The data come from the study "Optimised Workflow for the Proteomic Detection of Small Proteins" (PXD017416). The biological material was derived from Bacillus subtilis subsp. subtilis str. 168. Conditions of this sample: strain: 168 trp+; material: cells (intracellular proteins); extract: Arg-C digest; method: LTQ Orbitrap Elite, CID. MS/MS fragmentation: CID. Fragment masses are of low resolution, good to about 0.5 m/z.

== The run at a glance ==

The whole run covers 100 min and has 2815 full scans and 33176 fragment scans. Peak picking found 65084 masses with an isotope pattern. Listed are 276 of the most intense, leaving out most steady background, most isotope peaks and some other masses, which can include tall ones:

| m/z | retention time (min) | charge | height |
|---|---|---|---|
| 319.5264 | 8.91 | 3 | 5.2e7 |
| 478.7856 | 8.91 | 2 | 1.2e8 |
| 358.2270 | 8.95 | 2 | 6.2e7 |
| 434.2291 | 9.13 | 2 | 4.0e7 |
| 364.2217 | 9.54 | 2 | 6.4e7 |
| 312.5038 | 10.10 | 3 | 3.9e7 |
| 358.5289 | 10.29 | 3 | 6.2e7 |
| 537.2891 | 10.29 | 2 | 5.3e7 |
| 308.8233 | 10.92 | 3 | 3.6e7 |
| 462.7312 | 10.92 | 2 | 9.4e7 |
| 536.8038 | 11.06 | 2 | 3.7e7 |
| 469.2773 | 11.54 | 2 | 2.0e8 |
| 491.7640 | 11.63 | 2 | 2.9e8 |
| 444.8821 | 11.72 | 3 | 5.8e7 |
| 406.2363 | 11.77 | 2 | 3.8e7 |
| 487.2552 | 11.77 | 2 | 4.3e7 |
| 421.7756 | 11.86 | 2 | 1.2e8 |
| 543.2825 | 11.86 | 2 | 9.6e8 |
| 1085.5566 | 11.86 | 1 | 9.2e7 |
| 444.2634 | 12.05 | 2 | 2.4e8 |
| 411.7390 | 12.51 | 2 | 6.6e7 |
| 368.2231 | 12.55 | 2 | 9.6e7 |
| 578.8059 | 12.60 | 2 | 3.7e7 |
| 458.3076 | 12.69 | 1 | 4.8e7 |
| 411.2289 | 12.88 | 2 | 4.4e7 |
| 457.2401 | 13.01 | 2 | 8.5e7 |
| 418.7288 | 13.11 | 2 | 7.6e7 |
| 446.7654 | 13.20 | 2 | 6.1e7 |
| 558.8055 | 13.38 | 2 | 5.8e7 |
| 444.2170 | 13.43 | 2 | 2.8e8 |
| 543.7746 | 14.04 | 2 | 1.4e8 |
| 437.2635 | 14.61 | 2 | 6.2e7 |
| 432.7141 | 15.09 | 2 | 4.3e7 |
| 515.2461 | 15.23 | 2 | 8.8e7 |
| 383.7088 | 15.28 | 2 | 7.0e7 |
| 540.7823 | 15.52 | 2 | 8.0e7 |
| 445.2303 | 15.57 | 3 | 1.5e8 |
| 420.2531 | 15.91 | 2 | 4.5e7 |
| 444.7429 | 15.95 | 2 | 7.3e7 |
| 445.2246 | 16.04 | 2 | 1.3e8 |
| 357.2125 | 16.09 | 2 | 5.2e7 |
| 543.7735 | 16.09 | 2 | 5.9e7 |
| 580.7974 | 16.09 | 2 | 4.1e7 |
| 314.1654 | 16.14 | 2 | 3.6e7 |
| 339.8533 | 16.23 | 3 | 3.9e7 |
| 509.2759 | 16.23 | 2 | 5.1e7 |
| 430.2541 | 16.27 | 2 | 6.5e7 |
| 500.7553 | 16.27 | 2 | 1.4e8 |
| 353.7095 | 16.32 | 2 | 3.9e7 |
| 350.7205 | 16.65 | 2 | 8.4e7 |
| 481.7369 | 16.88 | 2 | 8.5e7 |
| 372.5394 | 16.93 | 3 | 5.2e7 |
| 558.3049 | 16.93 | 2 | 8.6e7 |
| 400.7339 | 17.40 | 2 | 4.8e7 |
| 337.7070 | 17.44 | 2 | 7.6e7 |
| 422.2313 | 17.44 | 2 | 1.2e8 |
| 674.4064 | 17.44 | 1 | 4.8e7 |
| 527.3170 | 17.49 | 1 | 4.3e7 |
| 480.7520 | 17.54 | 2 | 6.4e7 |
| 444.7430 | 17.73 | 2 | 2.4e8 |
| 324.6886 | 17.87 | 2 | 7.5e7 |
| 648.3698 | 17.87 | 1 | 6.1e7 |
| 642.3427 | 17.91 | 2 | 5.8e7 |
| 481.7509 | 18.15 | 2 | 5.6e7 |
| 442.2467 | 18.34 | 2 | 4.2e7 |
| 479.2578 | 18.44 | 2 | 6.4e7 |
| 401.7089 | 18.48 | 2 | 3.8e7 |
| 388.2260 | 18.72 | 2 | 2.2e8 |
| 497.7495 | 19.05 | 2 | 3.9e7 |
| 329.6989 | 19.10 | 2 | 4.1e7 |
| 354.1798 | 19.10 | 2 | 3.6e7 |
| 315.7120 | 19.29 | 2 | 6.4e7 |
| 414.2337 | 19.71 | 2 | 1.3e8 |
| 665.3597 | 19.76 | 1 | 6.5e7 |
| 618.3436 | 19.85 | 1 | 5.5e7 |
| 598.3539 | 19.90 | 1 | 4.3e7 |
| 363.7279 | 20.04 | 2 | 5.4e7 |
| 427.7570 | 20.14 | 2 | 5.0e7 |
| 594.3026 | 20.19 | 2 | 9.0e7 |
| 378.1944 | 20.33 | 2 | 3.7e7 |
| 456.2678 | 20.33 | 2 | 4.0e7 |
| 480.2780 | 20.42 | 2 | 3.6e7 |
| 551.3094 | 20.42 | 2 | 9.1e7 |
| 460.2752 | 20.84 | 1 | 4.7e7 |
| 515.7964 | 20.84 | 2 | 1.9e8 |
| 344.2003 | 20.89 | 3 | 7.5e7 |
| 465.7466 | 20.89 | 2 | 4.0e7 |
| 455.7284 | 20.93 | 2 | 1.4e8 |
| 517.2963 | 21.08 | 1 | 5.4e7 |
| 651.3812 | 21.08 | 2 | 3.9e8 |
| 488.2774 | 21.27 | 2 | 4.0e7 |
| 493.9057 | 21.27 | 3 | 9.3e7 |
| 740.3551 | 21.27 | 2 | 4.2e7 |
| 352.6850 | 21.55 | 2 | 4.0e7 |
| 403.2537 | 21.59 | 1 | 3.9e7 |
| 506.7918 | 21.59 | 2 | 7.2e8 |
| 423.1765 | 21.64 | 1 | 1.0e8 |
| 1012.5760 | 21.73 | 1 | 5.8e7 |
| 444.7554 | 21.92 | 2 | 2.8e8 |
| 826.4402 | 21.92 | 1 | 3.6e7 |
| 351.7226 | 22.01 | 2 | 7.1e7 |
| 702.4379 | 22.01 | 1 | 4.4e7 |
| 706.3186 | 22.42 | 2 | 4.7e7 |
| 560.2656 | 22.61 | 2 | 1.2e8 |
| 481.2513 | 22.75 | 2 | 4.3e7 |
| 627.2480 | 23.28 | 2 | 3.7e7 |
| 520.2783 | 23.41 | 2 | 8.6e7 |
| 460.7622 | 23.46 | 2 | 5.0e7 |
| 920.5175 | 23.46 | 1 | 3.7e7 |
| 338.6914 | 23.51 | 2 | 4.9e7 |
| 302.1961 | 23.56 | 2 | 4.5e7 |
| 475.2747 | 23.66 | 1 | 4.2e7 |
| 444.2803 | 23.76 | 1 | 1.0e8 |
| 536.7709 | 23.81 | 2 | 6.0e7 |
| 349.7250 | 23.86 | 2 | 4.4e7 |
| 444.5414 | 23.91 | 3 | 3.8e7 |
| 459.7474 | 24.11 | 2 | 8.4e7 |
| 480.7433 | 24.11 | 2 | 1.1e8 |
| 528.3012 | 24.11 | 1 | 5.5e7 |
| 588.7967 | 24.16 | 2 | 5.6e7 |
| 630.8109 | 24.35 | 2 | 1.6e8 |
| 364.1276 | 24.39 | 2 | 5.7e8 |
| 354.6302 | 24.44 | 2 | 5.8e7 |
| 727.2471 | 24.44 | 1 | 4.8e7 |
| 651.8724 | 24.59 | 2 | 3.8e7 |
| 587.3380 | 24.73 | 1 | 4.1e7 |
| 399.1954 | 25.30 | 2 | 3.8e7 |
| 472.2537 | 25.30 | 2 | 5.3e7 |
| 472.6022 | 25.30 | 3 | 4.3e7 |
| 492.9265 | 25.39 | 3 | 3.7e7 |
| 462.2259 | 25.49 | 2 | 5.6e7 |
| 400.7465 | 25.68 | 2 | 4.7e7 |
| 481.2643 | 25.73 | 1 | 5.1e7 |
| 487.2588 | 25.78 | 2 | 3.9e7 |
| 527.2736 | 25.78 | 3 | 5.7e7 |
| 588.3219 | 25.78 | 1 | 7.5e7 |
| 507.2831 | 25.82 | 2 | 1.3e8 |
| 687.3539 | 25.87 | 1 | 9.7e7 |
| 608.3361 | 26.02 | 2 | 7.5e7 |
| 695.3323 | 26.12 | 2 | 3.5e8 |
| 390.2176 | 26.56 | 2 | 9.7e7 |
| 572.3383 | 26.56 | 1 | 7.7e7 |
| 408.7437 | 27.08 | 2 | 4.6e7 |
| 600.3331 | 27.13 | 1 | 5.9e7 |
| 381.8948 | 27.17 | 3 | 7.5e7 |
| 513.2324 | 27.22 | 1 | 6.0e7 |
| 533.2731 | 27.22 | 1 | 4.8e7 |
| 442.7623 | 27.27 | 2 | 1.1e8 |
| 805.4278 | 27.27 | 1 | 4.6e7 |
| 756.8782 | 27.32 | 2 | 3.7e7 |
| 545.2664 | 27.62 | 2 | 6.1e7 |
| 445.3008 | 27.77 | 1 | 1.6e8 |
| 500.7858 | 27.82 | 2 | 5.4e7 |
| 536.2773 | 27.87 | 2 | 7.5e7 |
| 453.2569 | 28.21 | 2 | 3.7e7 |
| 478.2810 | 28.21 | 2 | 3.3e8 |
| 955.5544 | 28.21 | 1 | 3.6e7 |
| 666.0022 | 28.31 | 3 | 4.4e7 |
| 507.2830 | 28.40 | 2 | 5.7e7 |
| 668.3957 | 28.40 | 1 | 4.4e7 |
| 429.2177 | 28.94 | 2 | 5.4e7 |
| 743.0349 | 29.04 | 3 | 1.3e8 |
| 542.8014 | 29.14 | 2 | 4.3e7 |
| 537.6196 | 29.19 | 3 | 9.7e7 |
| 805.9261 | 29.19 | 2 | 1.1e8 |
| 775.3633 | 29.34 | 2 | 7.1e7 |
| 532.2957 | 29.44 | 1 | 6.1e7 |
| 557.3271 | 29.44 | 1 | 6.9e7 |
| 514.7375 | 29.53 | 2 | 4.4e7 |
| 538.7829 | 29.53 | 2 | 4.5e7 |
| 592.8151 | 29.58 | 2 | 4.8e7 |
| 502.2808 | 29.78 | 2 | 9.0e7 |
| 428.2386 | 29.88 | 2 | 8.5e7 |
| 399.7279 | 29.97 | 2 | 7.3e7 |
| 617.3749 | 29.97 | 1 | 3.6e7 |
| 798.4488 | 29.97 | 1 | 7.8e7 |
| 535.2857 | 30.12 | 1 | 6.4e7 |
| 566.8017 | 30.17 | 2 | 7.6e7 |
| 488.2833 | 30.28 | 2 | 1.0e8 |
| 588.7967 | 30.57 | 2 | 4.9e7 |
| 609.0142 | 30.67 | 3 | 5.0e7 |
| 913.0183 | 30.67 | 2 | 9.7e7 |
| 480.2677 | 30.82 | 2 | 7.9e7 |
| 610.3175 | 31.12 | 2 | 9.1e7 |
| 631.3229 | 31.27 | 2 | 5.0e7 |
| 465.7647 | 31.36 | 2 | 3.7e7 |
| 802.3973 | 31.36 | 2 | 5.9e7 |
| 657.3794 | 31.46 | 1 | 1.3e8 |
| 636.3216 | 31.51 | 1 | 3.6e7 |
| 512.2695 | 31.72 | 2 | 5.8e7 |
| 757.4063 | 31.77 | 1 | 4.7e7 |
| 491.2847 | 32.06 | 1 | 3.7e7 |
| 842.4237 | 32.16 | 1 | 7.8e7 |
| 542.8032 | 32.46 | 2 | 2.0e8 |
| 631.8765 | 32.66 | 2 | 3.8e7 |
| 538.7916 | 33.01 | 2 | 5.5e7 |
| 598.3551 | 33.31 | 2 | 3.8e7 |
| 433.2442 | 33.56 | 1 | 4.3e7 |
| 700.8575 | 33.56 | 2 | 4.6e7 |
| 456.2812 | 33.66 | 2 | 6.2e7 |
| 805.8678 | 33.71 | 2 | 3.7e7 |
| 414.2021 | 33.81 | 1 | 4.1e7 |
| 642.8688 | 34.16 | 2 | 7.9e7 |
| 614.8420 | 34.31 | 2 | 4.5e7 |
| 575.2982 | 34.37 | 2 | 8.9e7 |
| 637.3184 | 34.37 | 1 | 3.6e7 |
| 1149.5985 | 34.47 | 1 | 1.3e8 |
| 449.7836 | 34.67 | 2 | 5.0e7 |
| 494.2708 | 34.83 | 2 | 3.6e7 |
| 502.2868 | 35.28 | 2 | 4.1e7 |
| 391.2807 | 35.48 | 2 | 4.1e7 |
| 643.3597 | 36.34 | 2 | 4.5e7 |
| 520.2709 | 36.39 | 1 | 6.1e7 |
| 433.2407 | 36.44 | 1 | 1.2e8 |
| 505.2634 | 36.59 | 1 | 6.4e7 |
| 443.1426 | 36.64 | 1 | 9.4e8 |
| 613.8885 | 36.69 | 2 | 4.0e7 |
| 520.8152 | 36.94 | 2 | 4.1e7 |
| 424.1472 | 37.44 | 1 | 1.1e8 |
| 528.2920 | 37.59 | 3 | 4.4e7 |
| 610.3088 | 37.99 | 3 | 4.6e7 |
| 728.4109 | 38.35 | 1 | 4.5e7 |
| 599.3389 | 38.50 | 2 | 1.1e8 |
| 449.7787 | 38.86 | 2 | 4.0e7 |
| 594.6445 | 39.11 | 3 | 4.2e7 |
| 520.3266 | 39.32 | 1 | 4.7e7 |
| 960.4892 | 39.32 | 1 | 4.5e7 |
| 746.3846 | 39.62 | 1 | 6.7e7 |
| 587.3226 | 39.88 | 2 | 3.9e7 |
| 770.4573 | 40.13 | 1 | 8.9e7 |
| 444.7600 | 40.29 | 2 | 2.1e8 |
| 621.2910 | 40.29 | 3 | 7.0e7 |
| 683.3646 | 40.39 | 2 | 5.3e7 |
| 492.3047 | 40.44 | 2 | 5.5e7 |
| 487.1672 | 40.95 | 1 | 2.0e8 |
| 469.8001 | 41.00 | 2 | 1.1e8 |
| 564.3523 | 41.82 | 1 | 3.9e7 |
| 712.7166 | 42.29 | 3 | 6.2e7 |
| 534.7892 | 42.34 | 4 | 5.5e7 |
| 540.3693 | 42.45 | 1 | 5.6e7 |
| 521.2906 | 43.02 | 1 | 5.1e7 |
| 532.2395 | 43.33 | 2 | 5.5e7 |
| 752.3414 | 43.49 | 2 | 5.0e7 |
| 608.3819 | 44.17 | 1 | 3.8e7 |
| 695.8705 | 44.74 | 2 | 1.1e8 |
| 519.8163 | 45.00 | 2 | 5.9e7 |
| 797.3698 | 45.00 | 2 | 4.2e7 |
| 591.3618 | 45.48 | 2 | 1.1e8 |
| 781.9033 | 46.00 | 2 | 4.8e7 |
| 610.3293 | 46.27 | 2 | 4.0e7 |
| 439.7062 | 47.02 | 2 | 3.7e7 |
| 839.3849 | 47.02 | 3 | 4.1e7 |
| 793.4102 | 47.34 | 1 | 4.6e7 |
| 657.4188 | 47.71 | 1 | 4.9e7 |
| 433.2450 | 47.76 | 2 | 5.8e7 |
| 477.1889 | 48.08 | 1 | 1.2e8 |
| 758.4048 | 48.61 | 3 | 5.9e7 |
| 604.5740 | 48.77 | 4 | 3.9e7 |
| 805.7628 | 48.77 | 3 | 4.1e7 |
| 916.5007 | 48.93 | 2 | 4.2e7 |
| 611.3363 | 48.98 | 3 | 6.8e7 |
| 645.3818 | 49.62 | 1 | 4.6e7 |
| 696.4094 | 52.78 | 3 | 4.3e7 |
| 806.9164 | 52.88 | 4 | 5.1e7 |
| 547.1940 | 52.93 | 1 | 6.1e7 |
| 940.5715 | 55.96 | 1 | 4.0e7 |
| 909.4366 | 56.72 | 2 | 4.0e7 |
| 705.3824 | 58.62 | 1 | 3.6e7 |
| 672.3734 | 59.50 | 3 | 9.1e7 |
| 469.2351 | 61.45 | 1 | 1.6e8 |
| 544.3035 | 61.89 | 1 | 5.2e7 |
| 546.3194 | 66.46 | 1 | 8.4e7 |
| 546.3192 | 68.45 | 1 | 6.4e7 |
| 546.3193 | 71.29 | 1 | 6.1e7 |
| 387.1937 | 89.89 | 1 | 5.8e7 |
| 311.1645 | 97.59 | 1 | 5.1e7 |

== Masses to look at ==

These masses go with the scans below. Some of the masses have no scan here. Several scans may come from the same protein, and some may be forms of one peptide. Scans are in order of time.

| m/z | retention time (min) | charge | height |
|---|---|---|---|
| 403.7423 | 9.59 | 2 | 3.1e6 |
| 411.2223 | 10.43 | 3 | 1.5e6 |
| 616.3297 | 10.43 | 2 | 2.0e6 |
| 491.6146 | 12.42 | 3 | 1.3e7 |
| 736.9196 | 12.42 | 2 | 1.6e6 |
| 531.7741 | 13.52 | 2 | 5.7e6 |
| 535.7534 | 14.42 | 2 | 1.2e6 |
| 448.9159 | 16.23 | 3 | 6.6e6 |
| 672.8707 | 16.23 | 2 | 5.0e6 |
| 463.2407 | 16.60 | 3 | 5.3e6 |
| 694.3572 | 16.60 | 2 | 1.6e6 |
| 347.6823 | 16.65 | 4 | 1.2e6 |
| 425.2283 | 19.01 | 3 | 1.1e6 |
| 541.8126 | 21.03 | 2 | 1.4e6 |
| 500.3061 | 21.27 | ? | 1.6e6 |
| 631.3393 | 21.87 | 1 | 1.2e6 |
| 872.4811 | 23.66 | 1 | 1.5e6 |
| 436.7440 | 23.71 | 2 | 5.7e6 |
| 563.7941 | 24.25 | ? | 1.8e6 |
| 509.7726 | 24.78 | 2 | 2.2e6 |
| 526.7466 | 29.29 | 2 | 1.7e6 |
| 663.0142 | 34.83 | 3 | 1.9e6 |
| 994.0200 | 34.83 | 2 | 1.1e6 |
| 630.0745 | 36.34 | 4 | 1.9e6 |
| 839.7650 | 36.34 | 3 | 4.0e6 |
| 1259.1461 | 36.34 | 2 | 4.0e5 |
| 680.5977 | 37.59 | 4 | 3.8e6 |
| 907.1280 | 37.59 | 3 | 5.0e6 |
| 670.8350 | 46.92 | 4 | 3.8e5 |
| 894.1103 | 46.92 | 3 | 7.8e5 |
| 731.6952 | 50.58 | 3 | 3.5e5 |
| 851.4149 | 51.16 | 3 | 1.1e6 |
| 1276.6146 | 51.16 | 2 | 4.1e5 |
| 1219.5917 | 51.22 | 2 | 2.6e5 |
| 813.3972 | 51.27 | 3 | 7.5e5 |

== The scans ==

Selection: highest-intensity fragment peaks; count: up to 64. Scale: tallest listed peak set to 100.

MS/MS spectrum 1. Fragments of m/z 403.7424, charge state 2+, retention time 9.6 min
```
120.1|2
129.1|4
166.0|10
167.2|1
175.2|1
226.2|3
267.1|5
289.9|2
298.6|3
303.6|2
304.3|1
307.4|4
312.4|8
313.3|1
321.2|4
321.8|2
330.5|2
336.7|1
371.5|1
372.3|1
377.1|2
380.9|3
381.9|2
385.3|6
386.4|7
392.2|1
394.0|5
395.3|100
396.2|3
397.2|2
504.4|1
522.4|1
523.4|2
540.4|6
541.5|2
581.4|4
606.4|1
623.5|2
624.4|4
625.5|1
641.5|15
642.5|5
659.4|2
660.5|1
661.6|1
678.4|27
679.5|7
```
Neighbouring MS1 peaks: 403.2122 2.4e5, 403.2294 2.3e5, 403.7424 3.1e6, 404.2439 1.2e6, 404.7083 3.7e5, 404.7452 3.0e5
What each peak is: nothing assigned
Assignment: unknown

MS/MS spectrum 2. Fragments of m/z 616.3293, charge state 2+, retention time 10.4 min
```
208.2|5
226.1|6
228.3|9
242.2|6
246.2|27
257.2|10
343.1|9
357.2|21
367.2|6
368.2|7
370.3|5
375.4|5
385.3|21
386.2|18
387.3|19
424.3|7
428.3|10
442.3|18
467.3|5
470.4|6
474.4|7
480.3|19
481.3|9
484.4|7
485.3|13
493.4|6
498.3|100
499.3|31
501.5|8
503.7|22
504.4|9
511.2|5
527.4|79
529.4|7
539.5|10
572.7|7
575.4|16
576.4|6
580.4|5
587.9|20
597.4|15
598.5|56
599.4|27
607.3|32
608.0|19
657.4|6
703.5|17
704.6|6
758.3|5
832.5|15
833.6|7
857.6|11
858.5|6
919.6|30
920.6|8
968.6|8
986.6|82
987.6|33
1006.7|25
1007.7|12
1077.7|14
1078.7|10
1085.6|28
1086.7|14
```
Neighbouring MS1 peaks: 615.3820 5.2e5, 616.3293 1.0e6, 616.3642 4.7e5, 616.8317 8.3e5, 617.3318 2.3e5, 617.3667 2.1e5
What each peak is: b3-H2O (208.2); b3 (226.1); y2-H2O (228.3); y2 (246.2); y3 (375.4); y4 (474.4); b6-H2O (511.2); b6 (529.4); y10(2+) (539.5); y5 (575.4); y5 M+1 (576.4); y11(2+) (587.9); precursor-H2O(2+) (607.3); b7 (657.4); y6 (703.5); y6 M+1 (704.6); b8 (758.3); y7 (832.5); y7 M+1 (833.6); b9 (857.6); b9 M+1 (858.5); y8 (919.6); y8 M+1 (920.6); b10-H2O (968.6); b10 (986.6); b10 M+1 (987.6); y9 (1006.7); y9 M+1 (1007.7); y10 (1077.7); y10 M+1 (1078.7); b11 (1085.6); b11 M+1 (1086.7)
Assignment: GPASSEKTVEVK
Match probability: 99%
Source protein: Uncharacterized lipoprotein YcdA (ycdA, O34538)

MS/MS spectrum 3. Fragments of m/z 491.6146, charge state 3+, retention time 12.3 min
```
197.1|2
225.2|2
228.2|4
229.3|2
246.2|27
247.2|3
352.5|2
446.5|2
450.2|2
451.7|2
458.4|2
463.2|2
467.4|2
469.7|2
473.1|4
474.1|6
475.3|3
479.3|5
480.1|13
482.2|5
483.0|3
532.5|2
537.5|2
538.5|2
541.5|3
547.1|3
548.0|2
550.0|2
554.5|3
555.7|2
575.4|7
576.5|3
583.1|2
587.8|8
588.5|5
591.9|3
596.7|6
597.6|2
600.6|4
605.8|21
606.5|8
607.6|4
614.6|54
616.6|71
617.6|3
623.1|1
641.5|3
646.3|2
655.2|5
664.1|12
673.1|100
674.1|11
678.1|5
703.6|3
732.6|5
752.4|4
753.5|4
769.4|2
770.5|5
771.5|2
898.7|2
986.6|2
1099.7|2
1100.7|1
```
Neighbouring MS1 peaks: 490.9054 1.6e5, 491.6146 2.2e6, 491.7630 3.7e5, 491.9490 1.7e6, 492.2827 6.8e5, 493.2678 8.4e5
Relative to scan 2, this peptide measures about 241.18 Da heavier. Shared peaks include scan 2's y2, y5, y6 and y11(2+). Shifted by that mass: that scan's b3 to 467.4 (b5 here), b6 to 770.5 (b8 here).
What each peak is: y2-H2O (228.2); y2 (246.2); b5 (467.4); b6 (554.5); y5 (575.4); y5 M+1 (576.5); y11(2+) (587.8); b12-H2O(2+) or b12-NH3(2+) (605.8); b12(2+) (614.6); y12(2+) (616.6); b7 (641.5); b13(2+) or y13-H2O(2+) (664.1); y13(2+) (673.1); y6 (703.6); b8-H2O (752.4); b8 (770.5); b8 M+1 (771.5)
Assignment: KLGPASSEKTVEVK
Match probability: 99%
Source protein: Uncharacterized lipoprotein YcdA (ycdA, O34538)

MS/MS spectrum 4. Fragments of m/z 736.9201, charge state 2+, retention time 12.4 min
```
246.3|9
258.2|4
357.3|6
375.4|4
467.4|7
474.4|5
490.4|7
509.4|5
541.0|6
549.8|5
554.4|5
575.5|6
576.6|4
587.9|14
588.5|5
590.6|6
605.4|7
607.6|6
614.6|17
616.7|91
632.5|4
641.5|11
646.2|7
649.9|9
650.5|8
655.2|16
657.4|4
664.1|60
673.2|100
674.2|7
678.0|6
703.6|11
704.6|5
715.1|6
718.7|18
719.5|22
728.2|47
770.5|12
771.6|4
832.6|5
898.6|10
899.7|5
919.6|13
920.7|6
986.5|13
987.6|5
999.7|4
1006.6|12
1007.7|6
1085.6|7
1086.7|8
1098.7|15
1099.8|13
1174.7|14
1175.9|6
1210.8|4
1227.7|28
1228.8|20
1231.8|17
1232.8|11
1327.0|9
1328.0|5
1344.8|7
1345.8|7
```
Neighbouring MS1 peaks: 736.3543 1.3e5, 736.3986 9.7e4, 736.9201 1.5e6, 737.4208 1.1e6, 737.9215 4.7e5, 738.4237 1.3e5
The same neutral mass as scan 3, in a different charge state and at about the same time. Shared peaks include that scan's b8, b12(2+), y2, y5, y6, y11(2+), y12(2+) and y13(2+).
What each peak is: y2 (246.3); y3-H2O (357.3); y3 (375.4); b5 (467.4); y4 (474.4); b6 (554.4); y5 (575.5); y11(2+) (587.9); b12(2+) (614.6); y12(2+) (616.7); b7 (641.5); b13(2+) or y13-H2O(2+) (664.1); y13(2+) (673.2); y6 (703.6); y6 M+1 (704.6); precursor-H2O(2+) (728.2); b8 (770.5); b8 M+1 (771.6); y7 (832.6); b9 (898.6); b9 M+1 (899.7); y8 (919.6); y8 M+1 (920.7); b10 (999.7); y9 (1006.6); y9 M+1 (1007.7); b11 (1098.7); b11 M+1 (1099.8); y11 (1174.7); y11 M+1 (1175.9); b12-NH3 (1210.8); b12 (1227.7); b12 M+1 (1228.8); y12 (1231.8); y12 M+1 (1232.8); b13 (1327.0); b13 M+1 (1328.0); y13 (1344.8); y13 M+1 (1345.8)
Assignment: KLGPASSEKTVEVK
Match probability: 99%
Source protein: Uncharacterized lipoprotein YcdA (ycdA, O34538)

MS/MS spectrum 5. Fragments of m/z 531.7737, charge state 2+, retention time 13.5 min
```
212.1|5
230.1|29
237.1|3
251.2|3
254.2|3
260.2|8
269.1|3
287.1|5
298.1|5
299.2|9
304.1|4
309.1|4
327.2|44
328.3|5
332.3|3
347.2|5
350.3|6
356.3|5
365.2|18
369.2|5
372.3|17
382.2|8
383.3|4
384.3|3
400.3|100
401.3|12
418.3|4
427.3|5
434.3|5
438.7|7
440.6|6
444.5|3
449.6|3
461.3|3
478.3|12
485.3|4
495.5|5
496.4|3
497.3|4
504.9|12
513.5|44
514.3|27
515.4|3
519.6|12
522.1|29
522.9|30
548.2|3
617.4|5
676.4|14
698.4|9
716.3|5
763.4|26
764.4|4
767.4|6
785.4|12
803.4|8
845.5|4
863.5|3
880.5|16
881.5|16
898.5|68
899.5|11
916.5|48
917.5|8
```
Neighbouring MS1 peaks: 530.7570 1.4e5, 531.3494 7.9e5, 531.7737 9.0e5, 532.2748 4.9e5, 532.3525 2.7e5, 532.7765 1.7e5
What each peak is: y2 (260.2); y3 (347.2); b4-H2O (369.2); y7(2+) (382.2); y4 (434.3); b5-H2O (497.3); precursor-H2O(2+) (522.9); y5 (548.2); y6 (676.4); b7-H2O (698.4); b7 (716.3); y7 (763.4); y7 M+1 (764.4); b8-H2O (785.4); b8 (803.4); b9-H2O (898.5); b9 (916.5); b9 M+1 (917.5)
Assignment: EGLSKNSSIQ
Match probability: 99%
Source protein: Uncharacterized lipoprotein YcdA (ycdA, O34538)

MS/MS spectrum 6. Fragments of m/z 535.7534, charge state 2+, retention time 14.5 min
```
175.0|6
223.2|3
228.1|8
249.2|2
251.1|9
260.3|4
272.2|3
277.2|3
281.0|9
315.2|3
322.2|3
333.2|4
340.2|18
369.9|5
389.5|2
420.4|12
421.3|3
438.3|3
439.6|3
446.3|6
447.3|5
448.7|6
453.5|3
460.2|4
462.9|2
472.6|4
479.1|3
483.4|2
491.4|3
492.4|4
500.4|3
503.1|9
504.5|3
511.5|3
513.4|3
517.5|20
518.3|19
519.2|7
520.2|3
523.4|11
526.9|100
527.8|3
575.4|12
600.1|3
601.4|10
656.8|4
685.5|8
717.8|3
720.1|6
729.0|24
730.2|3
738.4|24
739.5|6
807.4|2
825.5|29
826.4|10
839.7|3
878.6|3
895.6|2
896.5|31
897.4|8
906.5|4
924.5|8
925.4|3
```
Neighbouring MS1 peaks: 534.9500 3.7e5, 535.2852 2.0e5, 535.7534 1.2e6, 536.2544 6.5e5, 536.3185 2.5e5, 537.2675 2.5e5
What each peak is: b2 (175.0); b4-H2O (315.2); b4 (333.2); y4 (446.3); precursor-H2O(2+) (526.9); y5 (575.4); y6 (738.4); y6 M+1 (739.5); y7 (825.5); y7 M+1 (826.4); y8-H2O (878.6); y8 (896.5); y8 M+1 (897.4); b9-H2O (906.5); b9 (924.5); b9 M+1 (925.4)
Assignment: SSASYEEAVK
Match probability: 99%
Source protein: Uncharacterized lipoprotein YcdA (ycdA, O34538)

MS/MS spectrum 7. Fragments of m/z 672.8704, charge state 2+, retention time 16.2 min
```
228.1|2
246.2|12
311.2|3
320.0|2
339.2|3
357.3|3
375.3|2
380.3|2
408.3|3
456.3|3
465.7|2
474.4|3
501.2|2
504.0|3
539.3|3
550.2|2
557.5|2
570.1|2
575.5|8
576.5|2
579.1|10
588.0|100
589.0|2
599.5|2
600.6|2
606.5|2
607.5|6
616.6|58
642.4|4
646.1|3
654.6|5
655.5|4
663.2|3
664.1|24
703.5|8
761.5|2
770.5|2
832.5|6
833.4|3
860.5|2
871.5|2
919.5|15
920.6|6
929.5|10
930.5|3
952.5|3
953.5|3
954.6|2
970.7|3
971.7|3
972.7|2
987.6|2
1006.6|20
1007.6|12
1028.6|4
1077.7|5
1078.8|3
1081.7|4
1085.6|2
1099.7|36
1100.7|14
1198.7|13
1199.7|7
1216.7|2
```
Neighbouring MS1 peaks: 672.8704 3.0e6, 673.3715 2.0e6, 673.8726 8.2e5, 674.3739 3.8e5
Compared with scan 2, this peptide measures about 113.08 Da heavier. Recurring here: that scan's y5, y6, y7, y8, y9, y10, y10(2+) and y11(2+). Moved by the same mass: scan 2's b3 to 339.2 (b4 here), b6 to 642.4 (b7 here), b7 to 770.5 (b8 here), b8 to 871.5 (b9 here), b9 to 970.7 (b10 here).
What each peak is: y2 (246.2); a4 (311.2); b4 (339.2); y3-H2O (357.3); y3 (375.3); b5-H2O (408.3); y4-H2O (456.3); y4 (474.4); y10(2+) (539.3); y5 (575.5); y5 M+1 (576.5); y11-H2O(2+) (579.1); y11(2+) (588.0); y12(2+) (616.6); b7 (642.4); precursor-H2O(2+) (664.1); y6 (703.5); b8 (770.5); y7 (832.5); y7 M+1 (833.4); b9 (871.5); y8 (919.5); y8 M+1 (920.6); b10-H2O (952.5); b10-NH3 (953.5); b10-NH3 M+1 (954.6); b10 (970.7); y9 (1006.6); y9 M+1 (1007.6); y10 (1077.7); y10 M+1 (1078.8); b11-H2O (1081.7); b11 (1099.7); b11 M+1 (1100.7); b12 (1198.7); b12 M+1 (1199.7)
Assignment: LGPASSEKTVEVK
Match probability: 99%
Source protein: Uncharacterized lipoprotein YcdA (ycdA, O34538)

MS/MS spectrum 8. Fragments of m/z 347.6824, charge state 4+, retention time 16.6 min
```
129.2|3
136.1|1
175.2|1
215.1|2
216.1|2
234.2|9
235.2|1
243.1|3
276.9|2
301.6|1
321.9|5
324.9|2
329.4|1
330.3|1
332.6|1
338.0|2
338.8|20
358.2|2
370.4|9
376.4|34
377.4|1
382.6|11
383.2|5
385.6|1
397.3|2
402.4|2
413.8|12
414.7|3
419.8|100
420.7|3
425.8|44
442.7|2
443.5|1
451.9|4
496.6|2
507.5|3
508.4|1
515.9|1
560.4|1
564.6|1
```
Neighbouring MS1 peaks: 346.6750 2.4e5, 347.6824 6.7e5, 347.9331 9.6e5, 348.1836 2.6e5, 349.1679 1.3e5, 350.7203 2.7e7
What each peak is: y1-H2O (129.2); y2-H2O (216.1); y2 (234.2); b2 (243.1); y5(2+) (338.0); y9(3+) (382.6); y6(2+) (402.4); y10-H2O(3+) (419.8); y10(3+) (425.8); y7(2+) (451.9)
Assignment: IEDKVKDYYSK
Match probability: 99%
Source protein: Uncharacterized lipoprotein YcdA (ycdA, O34538)

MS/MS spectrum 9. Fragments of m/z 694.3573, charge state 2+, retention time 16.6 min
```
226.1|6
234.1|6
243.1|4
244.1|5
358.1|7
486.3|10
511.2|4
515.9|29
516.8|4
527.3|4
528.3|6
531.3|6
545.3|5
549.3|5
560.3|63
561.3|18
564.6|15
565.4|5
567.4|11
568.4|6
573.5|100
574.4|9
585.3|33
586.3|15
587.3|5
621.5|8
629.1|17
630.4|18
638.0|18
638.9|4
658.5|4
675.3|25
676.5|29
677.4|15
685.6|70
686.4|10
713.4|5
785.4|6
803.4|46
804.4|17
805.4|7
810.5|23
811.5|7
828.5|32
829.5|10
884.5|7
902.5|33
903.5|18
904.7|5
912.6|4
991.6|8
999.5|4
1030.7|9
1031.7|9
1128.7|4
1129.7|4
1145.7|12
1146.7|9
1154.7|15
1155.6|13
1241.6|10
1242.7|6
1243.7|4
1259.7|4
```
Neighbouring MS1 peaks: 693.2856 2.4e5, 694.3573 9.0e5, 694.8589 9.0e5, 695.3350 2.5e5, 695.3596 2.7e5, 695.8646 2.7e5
What each peak is: b2-NH3 (226.1); y2 (234.1); b2 (243.1); b3 (358.1); b4 (486.3); y8(2+) (515.9); y4 (560.3); y4 M+1 (561.3); b5-H2O (567.4); y9(2+) (573.5); b5 (585.3); b5 M+1 (586.3); y10-H2O(2+) (629.1); y10(2+) (638.0); y5 (675.3); precursor-H2O(2+) (685.6); b6 (713.4); y6-H2O (785.4); y6 (803.4); y6 M+1 (804.4); b7-H2O (810.5); b7 (828.5); b7 M+1 (829.5); y7-H2O (884.5); y7 (902.5); y7 M+1 (903.5); b8 (991.6); y8 (1030.7); y9 (1145.7); y9 M+1 (1146.7); b9 (1154.7); b9 M+1 (1155.6); b10 (1241.6); b10 M+1 (1242.7)
Assignment: IEDKVKDYYSK
Match probability: 99%
Source protein: Uncharacterized lipoprotein YcdA (ycdA, O34538)

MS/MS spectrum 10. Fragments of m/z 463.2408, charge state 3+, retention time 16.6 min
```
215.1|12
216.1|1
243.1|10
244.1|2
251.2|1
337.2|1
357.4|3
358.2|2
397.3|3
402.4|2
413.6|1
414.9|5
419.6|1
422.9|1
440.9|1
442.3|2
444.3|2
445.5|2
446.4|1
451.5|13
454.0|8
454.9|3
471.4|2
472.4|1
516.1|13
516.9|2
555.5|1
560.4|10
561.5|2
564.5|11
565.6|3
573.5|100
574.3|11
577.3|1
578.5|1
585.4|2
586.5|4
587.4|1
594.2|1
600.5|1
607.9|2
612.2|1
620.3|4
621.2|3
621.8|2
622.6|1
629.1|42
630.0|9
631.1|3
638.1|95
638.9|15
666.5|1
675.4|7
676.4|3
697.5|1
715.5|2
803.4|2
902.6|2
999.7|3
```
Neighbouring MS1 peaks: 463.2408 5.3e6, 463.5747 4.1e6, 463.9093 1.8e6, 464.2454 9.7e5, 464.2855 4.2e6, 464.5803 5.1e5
The same neutral mass as scan 8, in a different charge state and at about the same time. Recurring here: scan 8's b2, y6(2+) and y7(2+).
What each peak is: a2 (215.1); b2 (243.1); b6(2+) (357.4); y3 (397.3); y6(2+) (402.4); y7(2+) (451.5); y8(2+) (516.1); y4 (560.4); y4 M+1 (561.5); y9-H2O(2+) (564.5); y9(2+) (573.5); b5 (585.4); y10-H2O(2+) (629.1); y10(2+) (638.1); y5 (675.4); y5 M+1 (676.4); y6 (803.4)
Assignment: IEDKVKDYYSK
Match probability: 99%
Source protein: Uncharacterized lipoprotein YcdA (ycdA, O34538)

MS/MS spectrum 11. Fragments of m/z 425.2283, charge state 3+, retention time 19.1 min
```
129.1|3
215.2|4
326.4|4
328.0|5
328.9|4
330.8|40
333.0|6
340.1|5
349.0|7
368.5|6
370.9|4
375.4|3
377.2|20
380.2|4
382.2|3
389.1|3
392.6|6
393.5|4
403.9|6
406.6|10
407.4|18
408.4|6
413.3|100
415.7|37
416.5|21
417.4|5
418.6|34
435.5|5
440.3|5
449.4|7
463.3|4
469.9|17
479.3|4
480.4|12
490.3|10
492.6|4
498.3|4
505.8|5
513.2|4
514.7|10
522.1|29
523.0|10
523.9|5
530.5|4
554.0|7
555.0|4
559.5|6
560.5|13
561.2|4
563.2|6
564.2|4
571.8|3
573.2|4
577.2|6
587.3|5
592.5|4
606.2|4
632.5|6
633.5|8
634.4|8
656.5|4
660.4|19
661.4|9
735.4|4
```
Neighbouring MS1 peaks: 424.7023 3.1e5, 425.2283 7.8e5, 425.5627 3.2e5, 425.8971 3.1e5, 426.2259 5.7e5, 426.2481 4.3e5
What each peak is: y3 (377.2); b4-NH3 (407.4); b4-NH3 M+1 (408.4); y4 (490.3); y5 (577.2); y7 (735.4)
Assignment: VKPVDASSLSDR
Match probability: 98%
Source protein: Uncharacterized lipoprotein YcdA (ycdA, O34538)

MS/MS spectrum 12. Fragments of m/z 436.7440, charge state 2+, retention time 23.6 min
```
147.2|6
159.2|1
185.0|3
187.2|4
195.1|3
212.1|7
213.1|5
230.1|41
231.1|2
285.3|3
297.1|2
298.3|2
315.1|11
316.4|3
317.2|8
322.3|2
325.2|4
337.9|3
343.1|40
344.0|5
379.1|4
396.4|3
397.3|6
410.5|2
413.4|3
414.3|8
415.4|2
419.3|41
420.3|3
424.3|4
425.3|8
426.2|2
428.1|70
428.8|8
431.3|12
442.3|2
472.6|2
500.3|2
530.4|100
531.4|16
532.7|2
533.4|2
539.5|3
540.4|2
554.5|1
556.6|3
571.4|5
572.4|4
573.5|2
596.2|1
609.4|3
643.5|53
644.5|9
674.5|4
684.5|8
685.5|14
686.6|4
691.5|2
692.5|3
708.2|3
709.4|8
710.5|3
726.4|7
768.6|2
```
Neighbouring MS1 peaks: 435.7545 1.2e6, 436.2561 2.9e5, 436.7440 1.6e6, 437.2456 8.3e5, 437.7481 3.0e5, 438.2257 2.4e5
What each peak is: y1 (147.2); b2-H2O (212.1); b2 (230.1); a3 (315.1); y3 (317.2); y6(2+) (322.3); b3-H2O (325.2); b3 (343.1); y4-NH3 or a4 (414.3); b4-H2O (424.3); b4-NH3 (425.3); b4-NH3 M+1 (426.2); precursor-H2O(2+) (428.1); y4 (431.3); b4 (442.3); y5 (530.4); y5 M+1 (531.4); y6 (643.5); y6 M+1 (644.5); b7-NH3 (709.4); b7-NH3 M+1 (710.5); b7 (726.4)
Assignment: DNIVNGIK
Match probability: 99%
Source protein: Uncharacterized lipoprotein YcdA (ycdA, O34538)

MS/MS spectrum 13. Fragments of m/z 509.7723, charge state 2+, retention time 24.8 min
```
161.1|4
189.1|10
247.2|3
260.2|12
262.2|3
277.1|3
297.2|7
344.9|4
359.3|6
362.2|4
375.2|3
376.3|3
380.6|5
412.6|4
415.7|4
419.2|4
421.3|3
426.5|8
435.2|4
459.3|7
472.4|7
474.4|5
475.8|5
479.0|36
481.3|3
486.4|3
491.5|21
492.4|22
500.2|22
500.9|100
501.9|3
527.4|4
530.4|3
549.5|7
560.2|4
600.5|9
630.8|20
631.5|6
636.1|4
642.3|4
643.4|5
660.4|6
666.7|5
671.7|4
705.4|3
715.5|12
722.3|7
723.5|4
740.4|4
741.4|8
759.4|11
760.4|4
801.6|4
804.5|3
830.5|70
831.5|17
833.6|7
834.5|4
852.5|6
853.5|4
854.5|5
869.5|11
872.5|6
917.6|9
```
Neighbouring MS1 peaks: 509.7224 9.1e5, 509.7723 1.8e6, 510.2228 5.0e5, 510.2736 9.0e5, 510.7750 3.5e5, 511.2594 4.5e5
What each peak is: a2 (161.1); b2 (189.1); y2 (260.2); y3 (359.3); b4 (419.2); y4 (472.4); precursor-H2O(2+) (500.9); y5 (600.5); b6-H2O (642.3); b6-NH3 (643.4); b6 (660.4); y6 (715.5); b7-H2O (741.4); b7 (759.4); b7 M+1 (760.4); y7 (830.5); y7 M+1 (831.5); b8-H2O (854.5); b8 (872.5); y8 (917.6)
Assignment: TSDDQLVLK
Match probability: 99%
Source protein: Uncharacterized lipoprotein YcdA (ycdA, O34538)

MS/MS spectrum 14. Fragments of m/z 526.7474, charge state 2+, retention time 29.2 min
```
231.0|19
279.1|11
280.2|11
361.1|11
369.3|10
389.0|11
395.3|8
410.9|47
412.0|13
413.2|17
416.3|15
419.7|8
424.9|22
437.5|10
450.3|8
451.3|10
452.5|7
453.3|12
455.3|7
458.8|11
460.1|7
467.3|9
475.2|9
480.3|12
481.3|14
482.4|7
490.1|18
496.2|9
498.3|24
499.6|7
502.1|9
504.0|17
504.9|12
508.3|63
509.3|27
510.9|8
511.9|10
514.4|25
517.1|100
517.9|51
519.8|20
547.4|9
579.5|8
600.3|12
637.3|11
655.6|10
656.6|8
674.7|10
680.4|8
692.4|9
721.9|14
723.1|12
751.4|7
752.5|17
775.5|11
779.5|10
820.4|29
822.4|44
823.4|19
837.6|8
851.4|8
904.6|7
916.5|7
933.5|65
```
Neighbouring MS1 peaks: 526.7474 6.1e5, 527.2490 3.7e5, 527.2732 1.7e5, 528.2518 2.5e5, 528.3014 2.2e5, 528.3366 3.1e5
What each peak is: y3 (361.1); b7(2+) (410.9); b4 (416.3); y5 (637.3); b6 (692.4); y6 (752.5); b7 (820.4); y7 (823.4); b8-NH3 (916.5); b8 (933.5)
Assignment: DNADFEKIT
Match probability: 99%
Source protein: Uncharacterized lipoprotein YcdA (ycdA, O34538)

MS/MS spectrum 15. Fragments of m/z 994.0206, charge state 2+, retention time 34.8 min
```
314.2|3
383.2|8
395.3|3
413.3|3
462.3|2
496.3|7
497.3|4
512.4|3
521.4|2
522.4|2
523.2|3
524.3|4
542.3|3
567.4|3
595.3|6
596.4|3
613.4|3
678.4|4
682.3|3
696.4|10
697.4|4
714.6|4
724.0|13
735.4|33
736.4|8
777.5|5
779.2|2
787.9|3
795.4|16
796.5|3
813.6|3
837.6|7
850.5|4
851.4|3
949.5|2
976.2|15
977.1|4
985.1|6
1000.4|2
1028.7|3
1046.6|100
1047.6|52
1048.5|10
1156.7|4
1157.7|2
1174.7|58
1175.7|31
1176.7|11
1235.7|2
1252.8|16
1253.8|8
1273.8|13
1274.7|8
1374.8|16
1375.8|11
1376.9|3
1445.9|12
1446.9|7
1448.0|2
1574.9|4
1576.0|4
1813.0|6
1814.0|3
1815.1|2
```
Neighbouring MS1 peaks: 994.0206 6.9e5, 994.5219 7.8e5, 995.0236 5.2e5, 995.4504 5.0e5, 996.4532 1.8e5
What each peak is: b3 (314.2); b4-H2O (395.3); b4 (413.3); b5-H2O (524.3); b5 (542.3); b6-H2O (595.3); b6 (613.4); b7-H2O (696.4); b7-H2O M+1 (697.4); y7 (735.4); y7 M+1 (736.4); b8-H2O (795.4); b8 (813.6); y16(2+) (837.6); y8 (850.5); y8 M+1 (851.4); y9 (949.5); precursor-H2O(2+) (985.1); y10-H2O (1028.7); y10 (1046.6); y10 M+1 (1047.6); y11-H2O (1156.7); y11 (1174.7); y11 M+1 (1175.7); b12-NH3 (1235.7); b12 (1252.8); b12 M+1 (1253.8); y12 (1273.8); y12 M+1 (1274.7); y13 (1374.8); y13 M+1 (1375.8); y14 (1445.9); y14 M+1 (1446.9); y15 (1574.9); y15 M+1 (1576.0); b18 (1813.0); b18 M+1 (1814.0)
Assignment: EAIVEATVKPVDASSLSDR
Match probability: 99%
Source protein: Uncharacterized lipoprotein YcdA (ycdA, O34538)

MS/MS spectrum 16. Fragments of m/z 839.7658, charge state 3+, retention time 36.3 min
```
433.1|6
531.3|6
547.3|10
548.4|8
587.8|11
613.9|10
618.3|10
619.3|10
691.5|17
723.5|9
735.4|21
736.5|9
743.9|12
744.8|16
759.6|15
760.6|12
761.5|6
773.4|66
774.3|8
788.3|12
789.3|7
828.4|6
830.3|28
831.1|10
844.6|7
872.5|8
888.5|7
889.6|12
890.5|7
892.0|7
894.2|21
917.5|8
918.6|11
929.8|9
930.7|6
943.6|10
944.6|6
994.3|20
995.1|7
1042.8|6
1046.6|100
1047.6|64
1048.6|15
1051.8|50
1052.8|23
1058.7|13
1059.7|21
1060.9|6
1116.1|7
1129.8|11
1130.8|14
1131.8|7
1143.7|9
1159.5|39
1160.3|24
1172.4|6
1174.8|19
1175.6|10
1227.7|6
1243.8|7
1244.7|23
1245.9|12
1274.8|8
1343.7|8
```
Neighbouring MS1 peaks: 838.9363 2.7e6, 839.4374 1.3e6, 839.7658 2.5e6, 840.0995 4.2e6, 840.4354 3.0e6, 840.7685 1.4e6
Compared with scan 15, this peptide measures about 530.25 Da heavier. Recurring here: scan 15's y7, y10 and y11. Shifted by that mass: that scan's b3 to 844.6 (b8 here), b4 to 943.6 (b9 here), b6 to 1143.7 (b11 here), b8 to 1343.7 (b13 here).
What each peak is: b5 (531.3); b12-H2O(2+) (613.9); y14(2+) (723.5); y7 (735.4); y22(3+) (773.4); y15(2+) (788.3); b8 (844.6); b17(2+) (892.0); y17(2+) (894.2); b18-H2O(2+) (918.6); y18(2+) (929.8); b9 (943.6); b9 M+1 (944.6); y19(2+) (994.3); y20-H2O(2+) (1042.8); y10 (1046.6); y10 M+1 (1047.6); y20(2+) (1051.8); b11 (1143.7); y22(2+) (1159.5); b23(2+) (1172.4); y11 (1174.8); y11 M+1 (1175.6); b12-NH3 (1227.7); b12 (1244.7); b12 M+1 (1245.9); b13 (1343.7)
Assignment: SISKDEAIVEATVKPVDASSLSDR
Match probability: 99%
Source protein: Uncharacterized lipoprotein YcdA (ycdA, O34538)

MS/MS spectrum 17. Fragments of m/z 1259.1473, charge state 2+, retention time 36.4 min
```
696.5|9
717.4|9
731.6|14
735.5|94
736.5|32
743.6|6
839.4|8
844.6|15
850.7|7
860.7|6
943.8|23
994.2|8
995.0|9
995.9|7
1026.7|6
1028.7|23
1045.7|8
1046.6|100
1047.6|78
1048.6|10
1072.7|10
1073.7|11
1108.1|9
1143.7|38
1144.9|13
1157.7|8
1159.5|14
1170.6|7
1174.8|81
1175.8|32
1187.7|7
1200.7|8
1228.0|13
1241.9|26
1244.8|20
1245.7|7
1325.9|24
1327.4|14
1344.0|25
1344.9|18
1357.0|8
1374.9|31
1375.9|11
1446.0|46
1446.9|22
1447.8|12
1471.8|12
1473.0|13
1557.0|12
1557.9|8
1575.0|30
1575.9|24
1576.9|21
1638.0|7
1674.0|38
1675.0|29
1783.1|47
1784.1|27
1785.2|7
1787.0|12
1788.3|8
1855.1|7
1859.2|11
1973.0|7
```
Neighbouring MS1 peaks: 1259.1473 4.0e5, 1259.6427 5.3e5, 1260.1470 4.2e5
The same neutral mass as scan 16, in a different charge state and at about the same time. Recurring here: that scan's b11, b12, b13, y7, y10, y11, y19(2+) and y22(2+).
What each peak is: y7-H2O (717.4); b7 (731.6); y7 (735.5); y7 M+1 (736.5); b8 (844.6); y8 (850.7); b9 (943.8); y19(2+) (994.2); y10-H2O (1028.7); y10 (1046.6); y10 M+1 (1047.6); b10 (1072.7); b11 (1143.7); y11-NH3 (1157.7); y22(2+) (1159.5); y11 (1174.8); y11 M+1 (1175.8); b12 (1244.8); b12 M+1 (1245.7); b13-H2O (1325.9); b13 (1344.0); b13 M+1 (1344.9); y13-H2O (1357.0); y13 (1374.9); y13 M+1 (1375.9); y14 (1446.0); y14 M+1 (1446.9); b14 (1471.8); b14 M+1 (1473.0); y15-H2O (1557.0); y15 (1575.0); y15 M+1 (1575.9); y16 (1674.0); y16 M+1 (1675.0); b17 (1783.1); b17 M+1 (1784.1); y17 (1787.0)
Assignment: SISKDEAIVEATVKPVDASSLSDR
Match probability: 99%
Source protein: Uncharacterized lipoprotein YcdA (ycdA, O34538)

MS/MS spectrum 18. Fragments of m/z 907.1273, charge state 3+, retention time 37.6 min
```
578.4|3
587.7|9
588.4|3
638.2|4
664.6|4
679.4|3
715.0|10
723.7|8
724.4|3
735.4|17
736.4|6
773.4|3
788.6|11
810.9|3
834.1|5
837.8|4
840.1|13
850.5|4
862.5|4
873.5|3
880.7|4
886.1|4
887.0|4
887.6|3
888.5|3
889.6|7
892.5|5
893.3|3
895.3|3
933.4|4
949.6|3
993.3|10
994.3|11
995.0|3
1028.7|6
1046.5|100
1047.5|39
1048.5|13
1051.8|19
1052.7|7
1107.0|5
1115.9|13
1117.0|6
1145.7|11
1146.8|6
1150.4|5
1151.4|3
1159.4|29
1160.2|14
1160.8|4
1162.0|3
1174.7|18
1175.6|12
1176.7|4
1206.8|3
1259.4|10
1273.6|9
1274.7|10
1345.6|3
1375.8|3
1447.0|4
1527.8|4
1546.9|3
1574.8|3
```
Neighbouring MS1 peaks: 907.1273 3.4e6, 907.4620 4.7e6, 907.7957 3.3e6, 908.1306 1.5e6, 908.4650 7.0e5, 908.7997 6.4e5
Compared with scan 17, the neutral mass is about 202.08 Da heavier. The peaks in common include that scan's y7, y8, y11, y15, y19(2+) and y22(2+). Moved by the same mass: scan 17's b7 to 933.4 (b9 here), b9 to 1145.7 (b11 here), b10 to 1274.7 (b12 here), b11 to 1345.6 (b13 here).
What each peak is: y11(2+) (587.7); y7 (735.4); y7 M+1 (736.4); y24(3+) (840.1); y8 (850.5); b8 (862.5); b17(2+) (886.1); b9 (933.4); y9 (949.6); b19(2+) (993.3); y19(2+) (994.3); y10 or b10 (1046.5); y20(2+) (1051.8); y21(2+) or b22(2+) (1115.9); b11 (1145.7); b11 M+1 (1146.8); y22(2+) (1159.4); y11 (1174.7); y11 M+1 (1175.6); y24(2+) (1259.4); y12 or b25(2+) (1273.6); b12 (1274.7); b13 (1345.6); b15-H2O (1527.8); y15 (1574.8)
Assignment: TTSISKDEAIVEATVKPVDASSLSDR
Match probability: 90%
Source protein: Uncharacterized lipoprotein YcdA (ycdA, O34538)

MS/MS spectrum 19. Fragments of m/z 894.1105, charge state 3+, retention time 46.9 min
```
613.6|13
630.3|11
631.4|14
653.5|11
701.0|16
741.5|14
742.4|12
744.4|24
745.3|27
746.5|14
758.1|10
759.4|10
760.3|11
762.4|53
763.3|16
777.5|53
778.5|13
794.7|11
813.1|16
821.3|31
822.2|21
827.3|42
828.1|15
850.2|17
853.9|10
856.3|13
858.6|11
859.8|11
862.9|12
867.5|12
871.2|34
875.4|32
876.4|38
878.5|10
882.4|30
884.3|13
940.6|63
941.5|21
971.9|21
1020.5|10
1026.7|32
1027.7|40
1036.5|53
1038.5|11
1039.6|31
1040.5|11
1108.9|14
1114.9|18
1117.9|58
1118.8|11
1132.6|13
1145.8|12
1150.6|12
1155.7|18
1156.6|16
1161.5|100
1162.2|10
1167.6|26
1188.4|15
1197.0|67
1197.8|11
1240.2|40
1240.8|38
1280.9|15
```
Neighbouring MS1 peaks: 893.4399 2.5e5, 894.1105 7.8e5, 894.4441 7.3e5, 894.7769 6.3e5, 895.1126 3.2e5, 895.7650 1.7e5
What each peak is: b13(2+) (701.0); y12(2+) (758.1); y6-H2O (759.4); y6 (777.5); y6 M+1 (778.5); y21(3+) (827.3); b16(2+) (871.2); y7 (940.6); y7 M+1 (941.5); y16(2+) (971.9); b10-H2O (1020.5); y17(2+) (1036.5); b10 (1038.5); y8 (1039.6); y8 M+1 (1040.5); y18(2+) (1117.9); y9-NH3 (1150.6); y19(2+) (1161.5); y9 (1167.6); y20(2+) (1197.0); y21(2+) (1240.2); y10 (1280.9)
Assignment: NSSASYEEAVKYALQVYPEEFKK
Match probability: 99%
Source protein: Uncharacterized lipoprotein YcdA (ycdA, O34538)

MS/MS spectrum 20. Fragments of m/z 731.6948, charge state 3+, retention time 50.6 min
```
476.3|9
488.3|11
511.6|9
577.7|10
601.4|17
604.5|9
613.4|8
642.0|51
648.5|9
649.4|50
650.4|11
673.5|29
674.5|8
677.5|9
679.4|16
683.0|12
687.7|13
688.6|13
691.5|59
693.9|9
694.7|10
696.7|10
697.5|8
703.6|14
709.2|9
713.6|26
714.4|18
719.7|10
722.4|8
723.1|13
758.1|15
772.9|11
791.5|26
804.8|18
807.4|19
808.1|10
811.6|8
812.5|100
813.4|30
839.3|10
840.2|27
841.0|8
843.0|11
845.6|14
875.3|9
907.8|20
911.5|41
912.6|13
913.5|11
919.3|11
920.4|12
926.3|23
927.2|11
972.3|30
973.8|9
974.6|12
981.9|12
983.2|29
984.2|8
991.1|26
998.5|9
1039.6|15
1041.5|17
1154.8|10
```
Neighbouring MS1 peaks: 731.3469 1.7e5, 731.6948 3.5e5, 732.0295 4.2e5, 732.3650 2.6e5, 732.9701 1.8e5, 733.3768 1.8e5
What each peak is: b11(2+) (642.0); y5 (649.4); y5 M+1 (650.4); b6 (679.4); b12(2+) (691.5); y11(2+) (693.9); y12(2+) (758.1); b13(2+) (772.9); b7 or y13(2+) (807.4); y6 (812.5); y6 M+1 (813.4); y14(2+) (843.0); y15(2+) (907.8); y7 (911.5); y7 M+1 (912.6); y16(2+) (972.3); y8 (1039.6); b9 (1041.5)
Assignment: SYEEAVKYALQVYPEEFK
Match probability: 99%
Source protein: Uncharacterized lipoprotein YcdA (ycdA, O34538)

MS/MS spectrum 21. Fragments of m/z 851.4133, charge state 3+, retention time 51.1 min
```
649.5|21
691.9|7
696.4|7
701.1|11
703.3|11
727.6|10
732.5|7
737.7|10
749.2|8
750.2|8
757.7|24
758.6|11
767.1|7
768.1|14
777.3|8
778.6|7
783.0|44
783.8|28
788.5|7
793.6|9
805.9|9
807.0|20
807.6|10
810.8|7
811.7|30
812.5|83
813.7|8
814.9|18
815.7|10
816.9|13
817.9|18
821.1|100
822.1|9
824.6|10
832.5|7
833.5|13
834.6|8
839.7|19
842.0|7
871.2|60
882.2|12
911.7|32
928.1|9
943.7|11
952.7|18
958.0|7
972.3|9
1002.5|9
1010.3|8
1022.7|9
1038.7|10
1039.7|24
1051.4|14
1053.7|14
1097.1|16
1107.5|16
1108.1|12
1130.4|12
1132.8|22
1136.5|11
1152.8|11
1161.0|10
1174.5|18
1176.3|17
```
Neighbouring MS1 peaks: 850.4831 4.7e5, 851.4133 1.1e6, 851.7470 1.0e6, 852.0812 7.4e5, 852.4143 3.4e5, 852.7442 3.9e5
Compared with scan 19, the neutral mass is about 128.09 Da lighter. The peaks in common include that scan's b10, b13(2+) and b16(2+). Moved by the same mass: that scan's y6 to 649.5 (y5 here), y7 to 812.5 (y6 here), y8 to 911.7 (y7 here), y9 to 1039.7 (y8 here), y10 to 1152.8 (y9 here).
What each peak is: y5 (649.5); b13(2+) (701.1); b14(2+) (757.7); y6 (812.5); y6 M+1 (813.7); b16(2+) (871.2); y7 (911.7); b17(2+) (952.7); y16(2+) (972.3); b10 (1038.7); y8 (1039.7); y17(2+) (1053.7); b20(2+) (1130.4); y19(2+) (1132.8); y9 (1152.8); y20(2+) (1176.3)
Assignment: NSSASYEEAVKYALQVYPEEFK
Match probability: 99%
Source protein: Uncharacterized lipoprotein YcdA (ycdA, O34538)

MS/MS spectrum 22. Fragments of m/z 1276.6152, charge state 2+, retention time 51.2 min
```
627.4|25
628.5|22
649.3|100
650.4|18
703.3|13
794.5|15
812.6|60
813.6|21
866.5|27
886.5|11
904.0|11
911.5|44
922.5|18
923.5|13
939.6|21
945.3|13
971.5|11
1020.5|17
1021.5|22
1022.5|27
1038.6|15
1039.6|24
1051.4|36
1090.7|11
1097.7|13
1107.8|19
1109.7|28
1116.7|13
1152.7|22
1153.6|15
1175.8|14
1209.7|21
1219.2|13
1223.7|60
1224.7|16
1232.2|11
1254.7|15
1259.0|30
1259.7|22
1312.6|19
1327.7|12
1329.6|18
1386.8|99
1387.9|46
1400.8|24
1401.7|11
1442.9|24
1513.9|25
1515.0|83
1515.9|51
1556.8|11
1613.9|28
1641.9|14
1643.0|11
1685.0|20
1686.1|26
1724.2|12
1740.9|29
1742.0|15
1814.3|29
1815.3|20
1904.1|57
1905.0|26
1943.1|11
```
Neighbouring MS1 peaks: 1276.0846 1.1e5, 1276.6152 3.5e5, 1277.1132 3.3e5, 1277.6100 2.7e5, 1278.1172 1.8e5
Same neutral mass as scan 21, in a different charge state and at about the same time. The peaks in common include that scan's b10, y5, y6, y7, y8 and y9.
What each peak is: y5 (649.3); y5 M+1 (650.4); y6-H2O (794.5); y6 (812.6); y6 M+1 (813.6); y7 (911.5); b9-NH3 (922.5); b9-NH3 M+1 (923.5); b9 (939.6); b10-H2O (1020.5); b10-NH3 or y8-H2O (1021.5); y8-NH3 (1022.5); b10 (1038.6); y8 (1039.6); y9 (1152.7); y9 M+1 (1153.6); y10 (1223.7); y10 M+1 (1224.7); b12-NH3 (1312.6); b12 (1329.6); y11 (1386.8); y11 M+1 (1387.9); b13 (1400.8); b13 M+1 (1401.7); b14 (1513.9); y12 (1515.0); y12 M+1 (1515.9); y13 (1613.9); b15 (1641.9); b15 M+1 (1643.0); y14 (1685.0); b16 (1740.9); b16 M+1 (1742.0); y15 (1814.3); y15 M+1 (1815.3); b17 (1904.1); b17 M+1 (1905.0); y16 (1943.1)
Assignment: NSSASYEEAVKYALQVYPEEFK
Match probability: 99%
Source protein: Uncharacterized lipoprotein YcdA (ycdA, O34538)

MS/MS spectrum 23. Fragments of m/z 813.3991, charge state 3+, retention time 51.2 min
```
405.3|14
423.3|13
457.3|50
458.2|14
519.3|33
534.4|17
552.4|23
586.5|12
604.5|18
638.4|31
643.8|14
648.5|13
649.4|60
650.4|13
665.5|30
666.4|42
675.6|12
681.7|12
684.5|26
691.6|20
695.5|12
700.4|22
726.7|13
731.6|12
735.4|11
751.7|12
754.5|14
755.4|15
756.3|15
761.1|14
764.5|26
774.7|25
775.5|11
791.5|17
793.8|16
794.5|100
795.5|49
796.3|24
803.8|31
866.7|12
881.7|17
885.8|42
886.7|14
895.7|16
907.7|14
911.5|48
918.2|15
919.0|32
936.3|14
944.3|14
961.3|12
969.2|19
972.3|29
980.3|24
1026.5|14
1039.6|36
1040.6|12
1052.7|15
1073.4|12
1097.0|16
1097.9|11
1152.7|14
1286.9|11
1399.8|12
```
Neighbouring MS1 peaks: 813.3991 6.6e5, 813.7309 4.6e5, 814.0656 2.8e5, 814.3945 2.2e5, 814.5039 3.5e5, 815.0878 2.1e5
Compared with scan 22, this peptide measures about 114.04 Da lighter. Recurring here: that scan's y5, y7, y8 and y9. Moved by the same mass: that scan's b14 to 1399.8 (b13 here).
What each peak is: y3-H2O (405.3); y3 (423.3); y4-H2O (534.4); y4 (552.4); b12(2+) (643.8); y5 (649.4); y5 M+1 (650.4); b13-H2O(2+) (691.6); b13(2+) (700.4); b7 (754.5); b14-H2O(2+) or y19(3+) (755.4); b14(2+) (764.5); b16(2+) (895.7); y15(2+) (907.7); y7 (911.5); b17(2+) (944.3); y16(2+) (972.3); y8 (1039.6); y8 M+1 (1040.6); b10 (1052.7); b19(2+) (1073.4); y18(2+) (1097.0); y9 (1152.7); b13 (1399.8)
Assignment: SSASYEEAVKYALQVYPEEFK
Match probability: 99%
Source protein: Uncharacterized lipoprotein YcdA (ycdA, O34538)

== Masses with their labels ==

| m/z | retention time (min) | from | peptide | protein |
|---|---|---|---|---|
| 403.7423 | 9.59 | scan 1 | unassigned | - |
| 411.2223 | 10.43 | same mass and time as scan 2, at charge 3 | GPASSEKTVEVK | ycdA |
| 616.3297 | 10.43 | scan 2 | GPASSEKTVEVK | ycdA |
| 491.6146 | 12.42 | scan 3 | KLGPASSEKTVEVK | ycdA |
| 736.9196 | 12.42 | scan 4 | KLGPASSEKTVEVK | ycdA |
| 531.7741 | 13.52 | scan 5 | EGLSKNSSIQ | ycdA |
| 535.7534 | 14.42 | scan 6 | SSASYEEAVK | ycdA |
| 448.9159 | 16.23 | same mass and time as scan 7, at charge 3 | LGPASSEKTVEVK | ycdA |
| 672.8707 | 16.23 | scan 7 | LGPASSEKTVEVK | ycdA |
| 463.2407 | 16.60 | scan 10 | IEDKVKDYYSK | ycdA |
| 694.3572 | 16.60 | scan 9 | IEDKVKDYYSK | ycdA |
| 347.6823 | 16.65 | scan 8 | IEDKVKDYYSK | ycdA |
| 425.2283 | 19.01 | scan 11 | VKPVDASSLSDR | ycdA |
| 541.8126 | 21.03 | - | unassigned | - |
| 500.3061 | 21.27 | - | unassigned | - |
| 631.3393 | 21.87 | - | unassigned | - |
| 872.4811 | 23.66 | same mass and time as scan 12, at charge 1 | DNIVNGIK | ycdA |
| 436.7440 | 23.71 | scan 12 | DNIVNGIK | ycdA |
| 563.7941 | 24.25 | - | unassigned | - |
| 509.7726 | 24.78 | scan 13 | TSDDQLVLK | ycdA |
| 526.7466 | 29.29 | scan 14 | DNADFEKIT | ycdA |
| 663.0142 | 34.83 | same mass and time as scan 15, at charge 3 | EAIVEATVKPVDASSLSDR | ycdA |
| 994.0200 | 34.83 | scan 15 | EAIVEATVKPVDASSLSDR | ycdA |
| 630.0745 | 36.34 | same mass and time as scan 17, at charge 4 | SISKDEAIVEATVKPVDASSLSDR | ycdA |
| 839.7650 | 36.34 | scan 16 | SISKDEAIVEATVKPVDASSLSDR | ycdA |
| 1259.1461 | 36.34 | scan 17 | SISKDEAIVEATVKPVDASSLSDR | ycdA |
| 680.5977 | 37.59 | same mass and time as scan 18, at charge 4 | TTSISKDEAIVEATVKPVDASSLSDR | ycdA |
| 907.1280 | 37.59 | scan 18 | TTSISKDEAIVEATVKPVDASSLSDR | ycdA |
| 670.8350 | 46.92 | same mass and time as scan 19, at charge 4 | NSSASYEEAVKYALQVYPEEFKK | ycdA |
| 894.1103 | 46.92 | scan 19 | NSSASYEEAVKYALQVYPEEFKK | ycdA |
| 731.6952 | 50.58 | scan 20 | SYEEAVKYALQVYPEEFK | ycdA |
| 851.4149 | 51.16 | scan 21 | NSSASYEEAVKYALQVYPEEFK | ycdA |
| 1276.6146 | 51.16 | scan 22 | NSSASYEEAVKYALQVYPEEFK | ycdA |
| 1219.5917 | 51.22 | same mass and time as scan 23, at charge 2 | SSASYEEAVKYALQVYPEEFK | ycdA |
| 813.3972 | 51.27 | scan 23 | SSASYEEAVKYALQVYPEEFK | ycdA |

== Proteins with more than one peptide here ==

- Scans 2, 3, 4, 5, 6, 7, 8, 9, 10, 11, 12, 13, 14, 15, 16, 17, 18, 19, 20, 21, 22 and 23: 17 peptides of Uncharacterized lipoprotein YcdA (ycdA, O34538). These scans cover residues 62-70, 190-198, 234-251 and 254-326 of its 354 residues.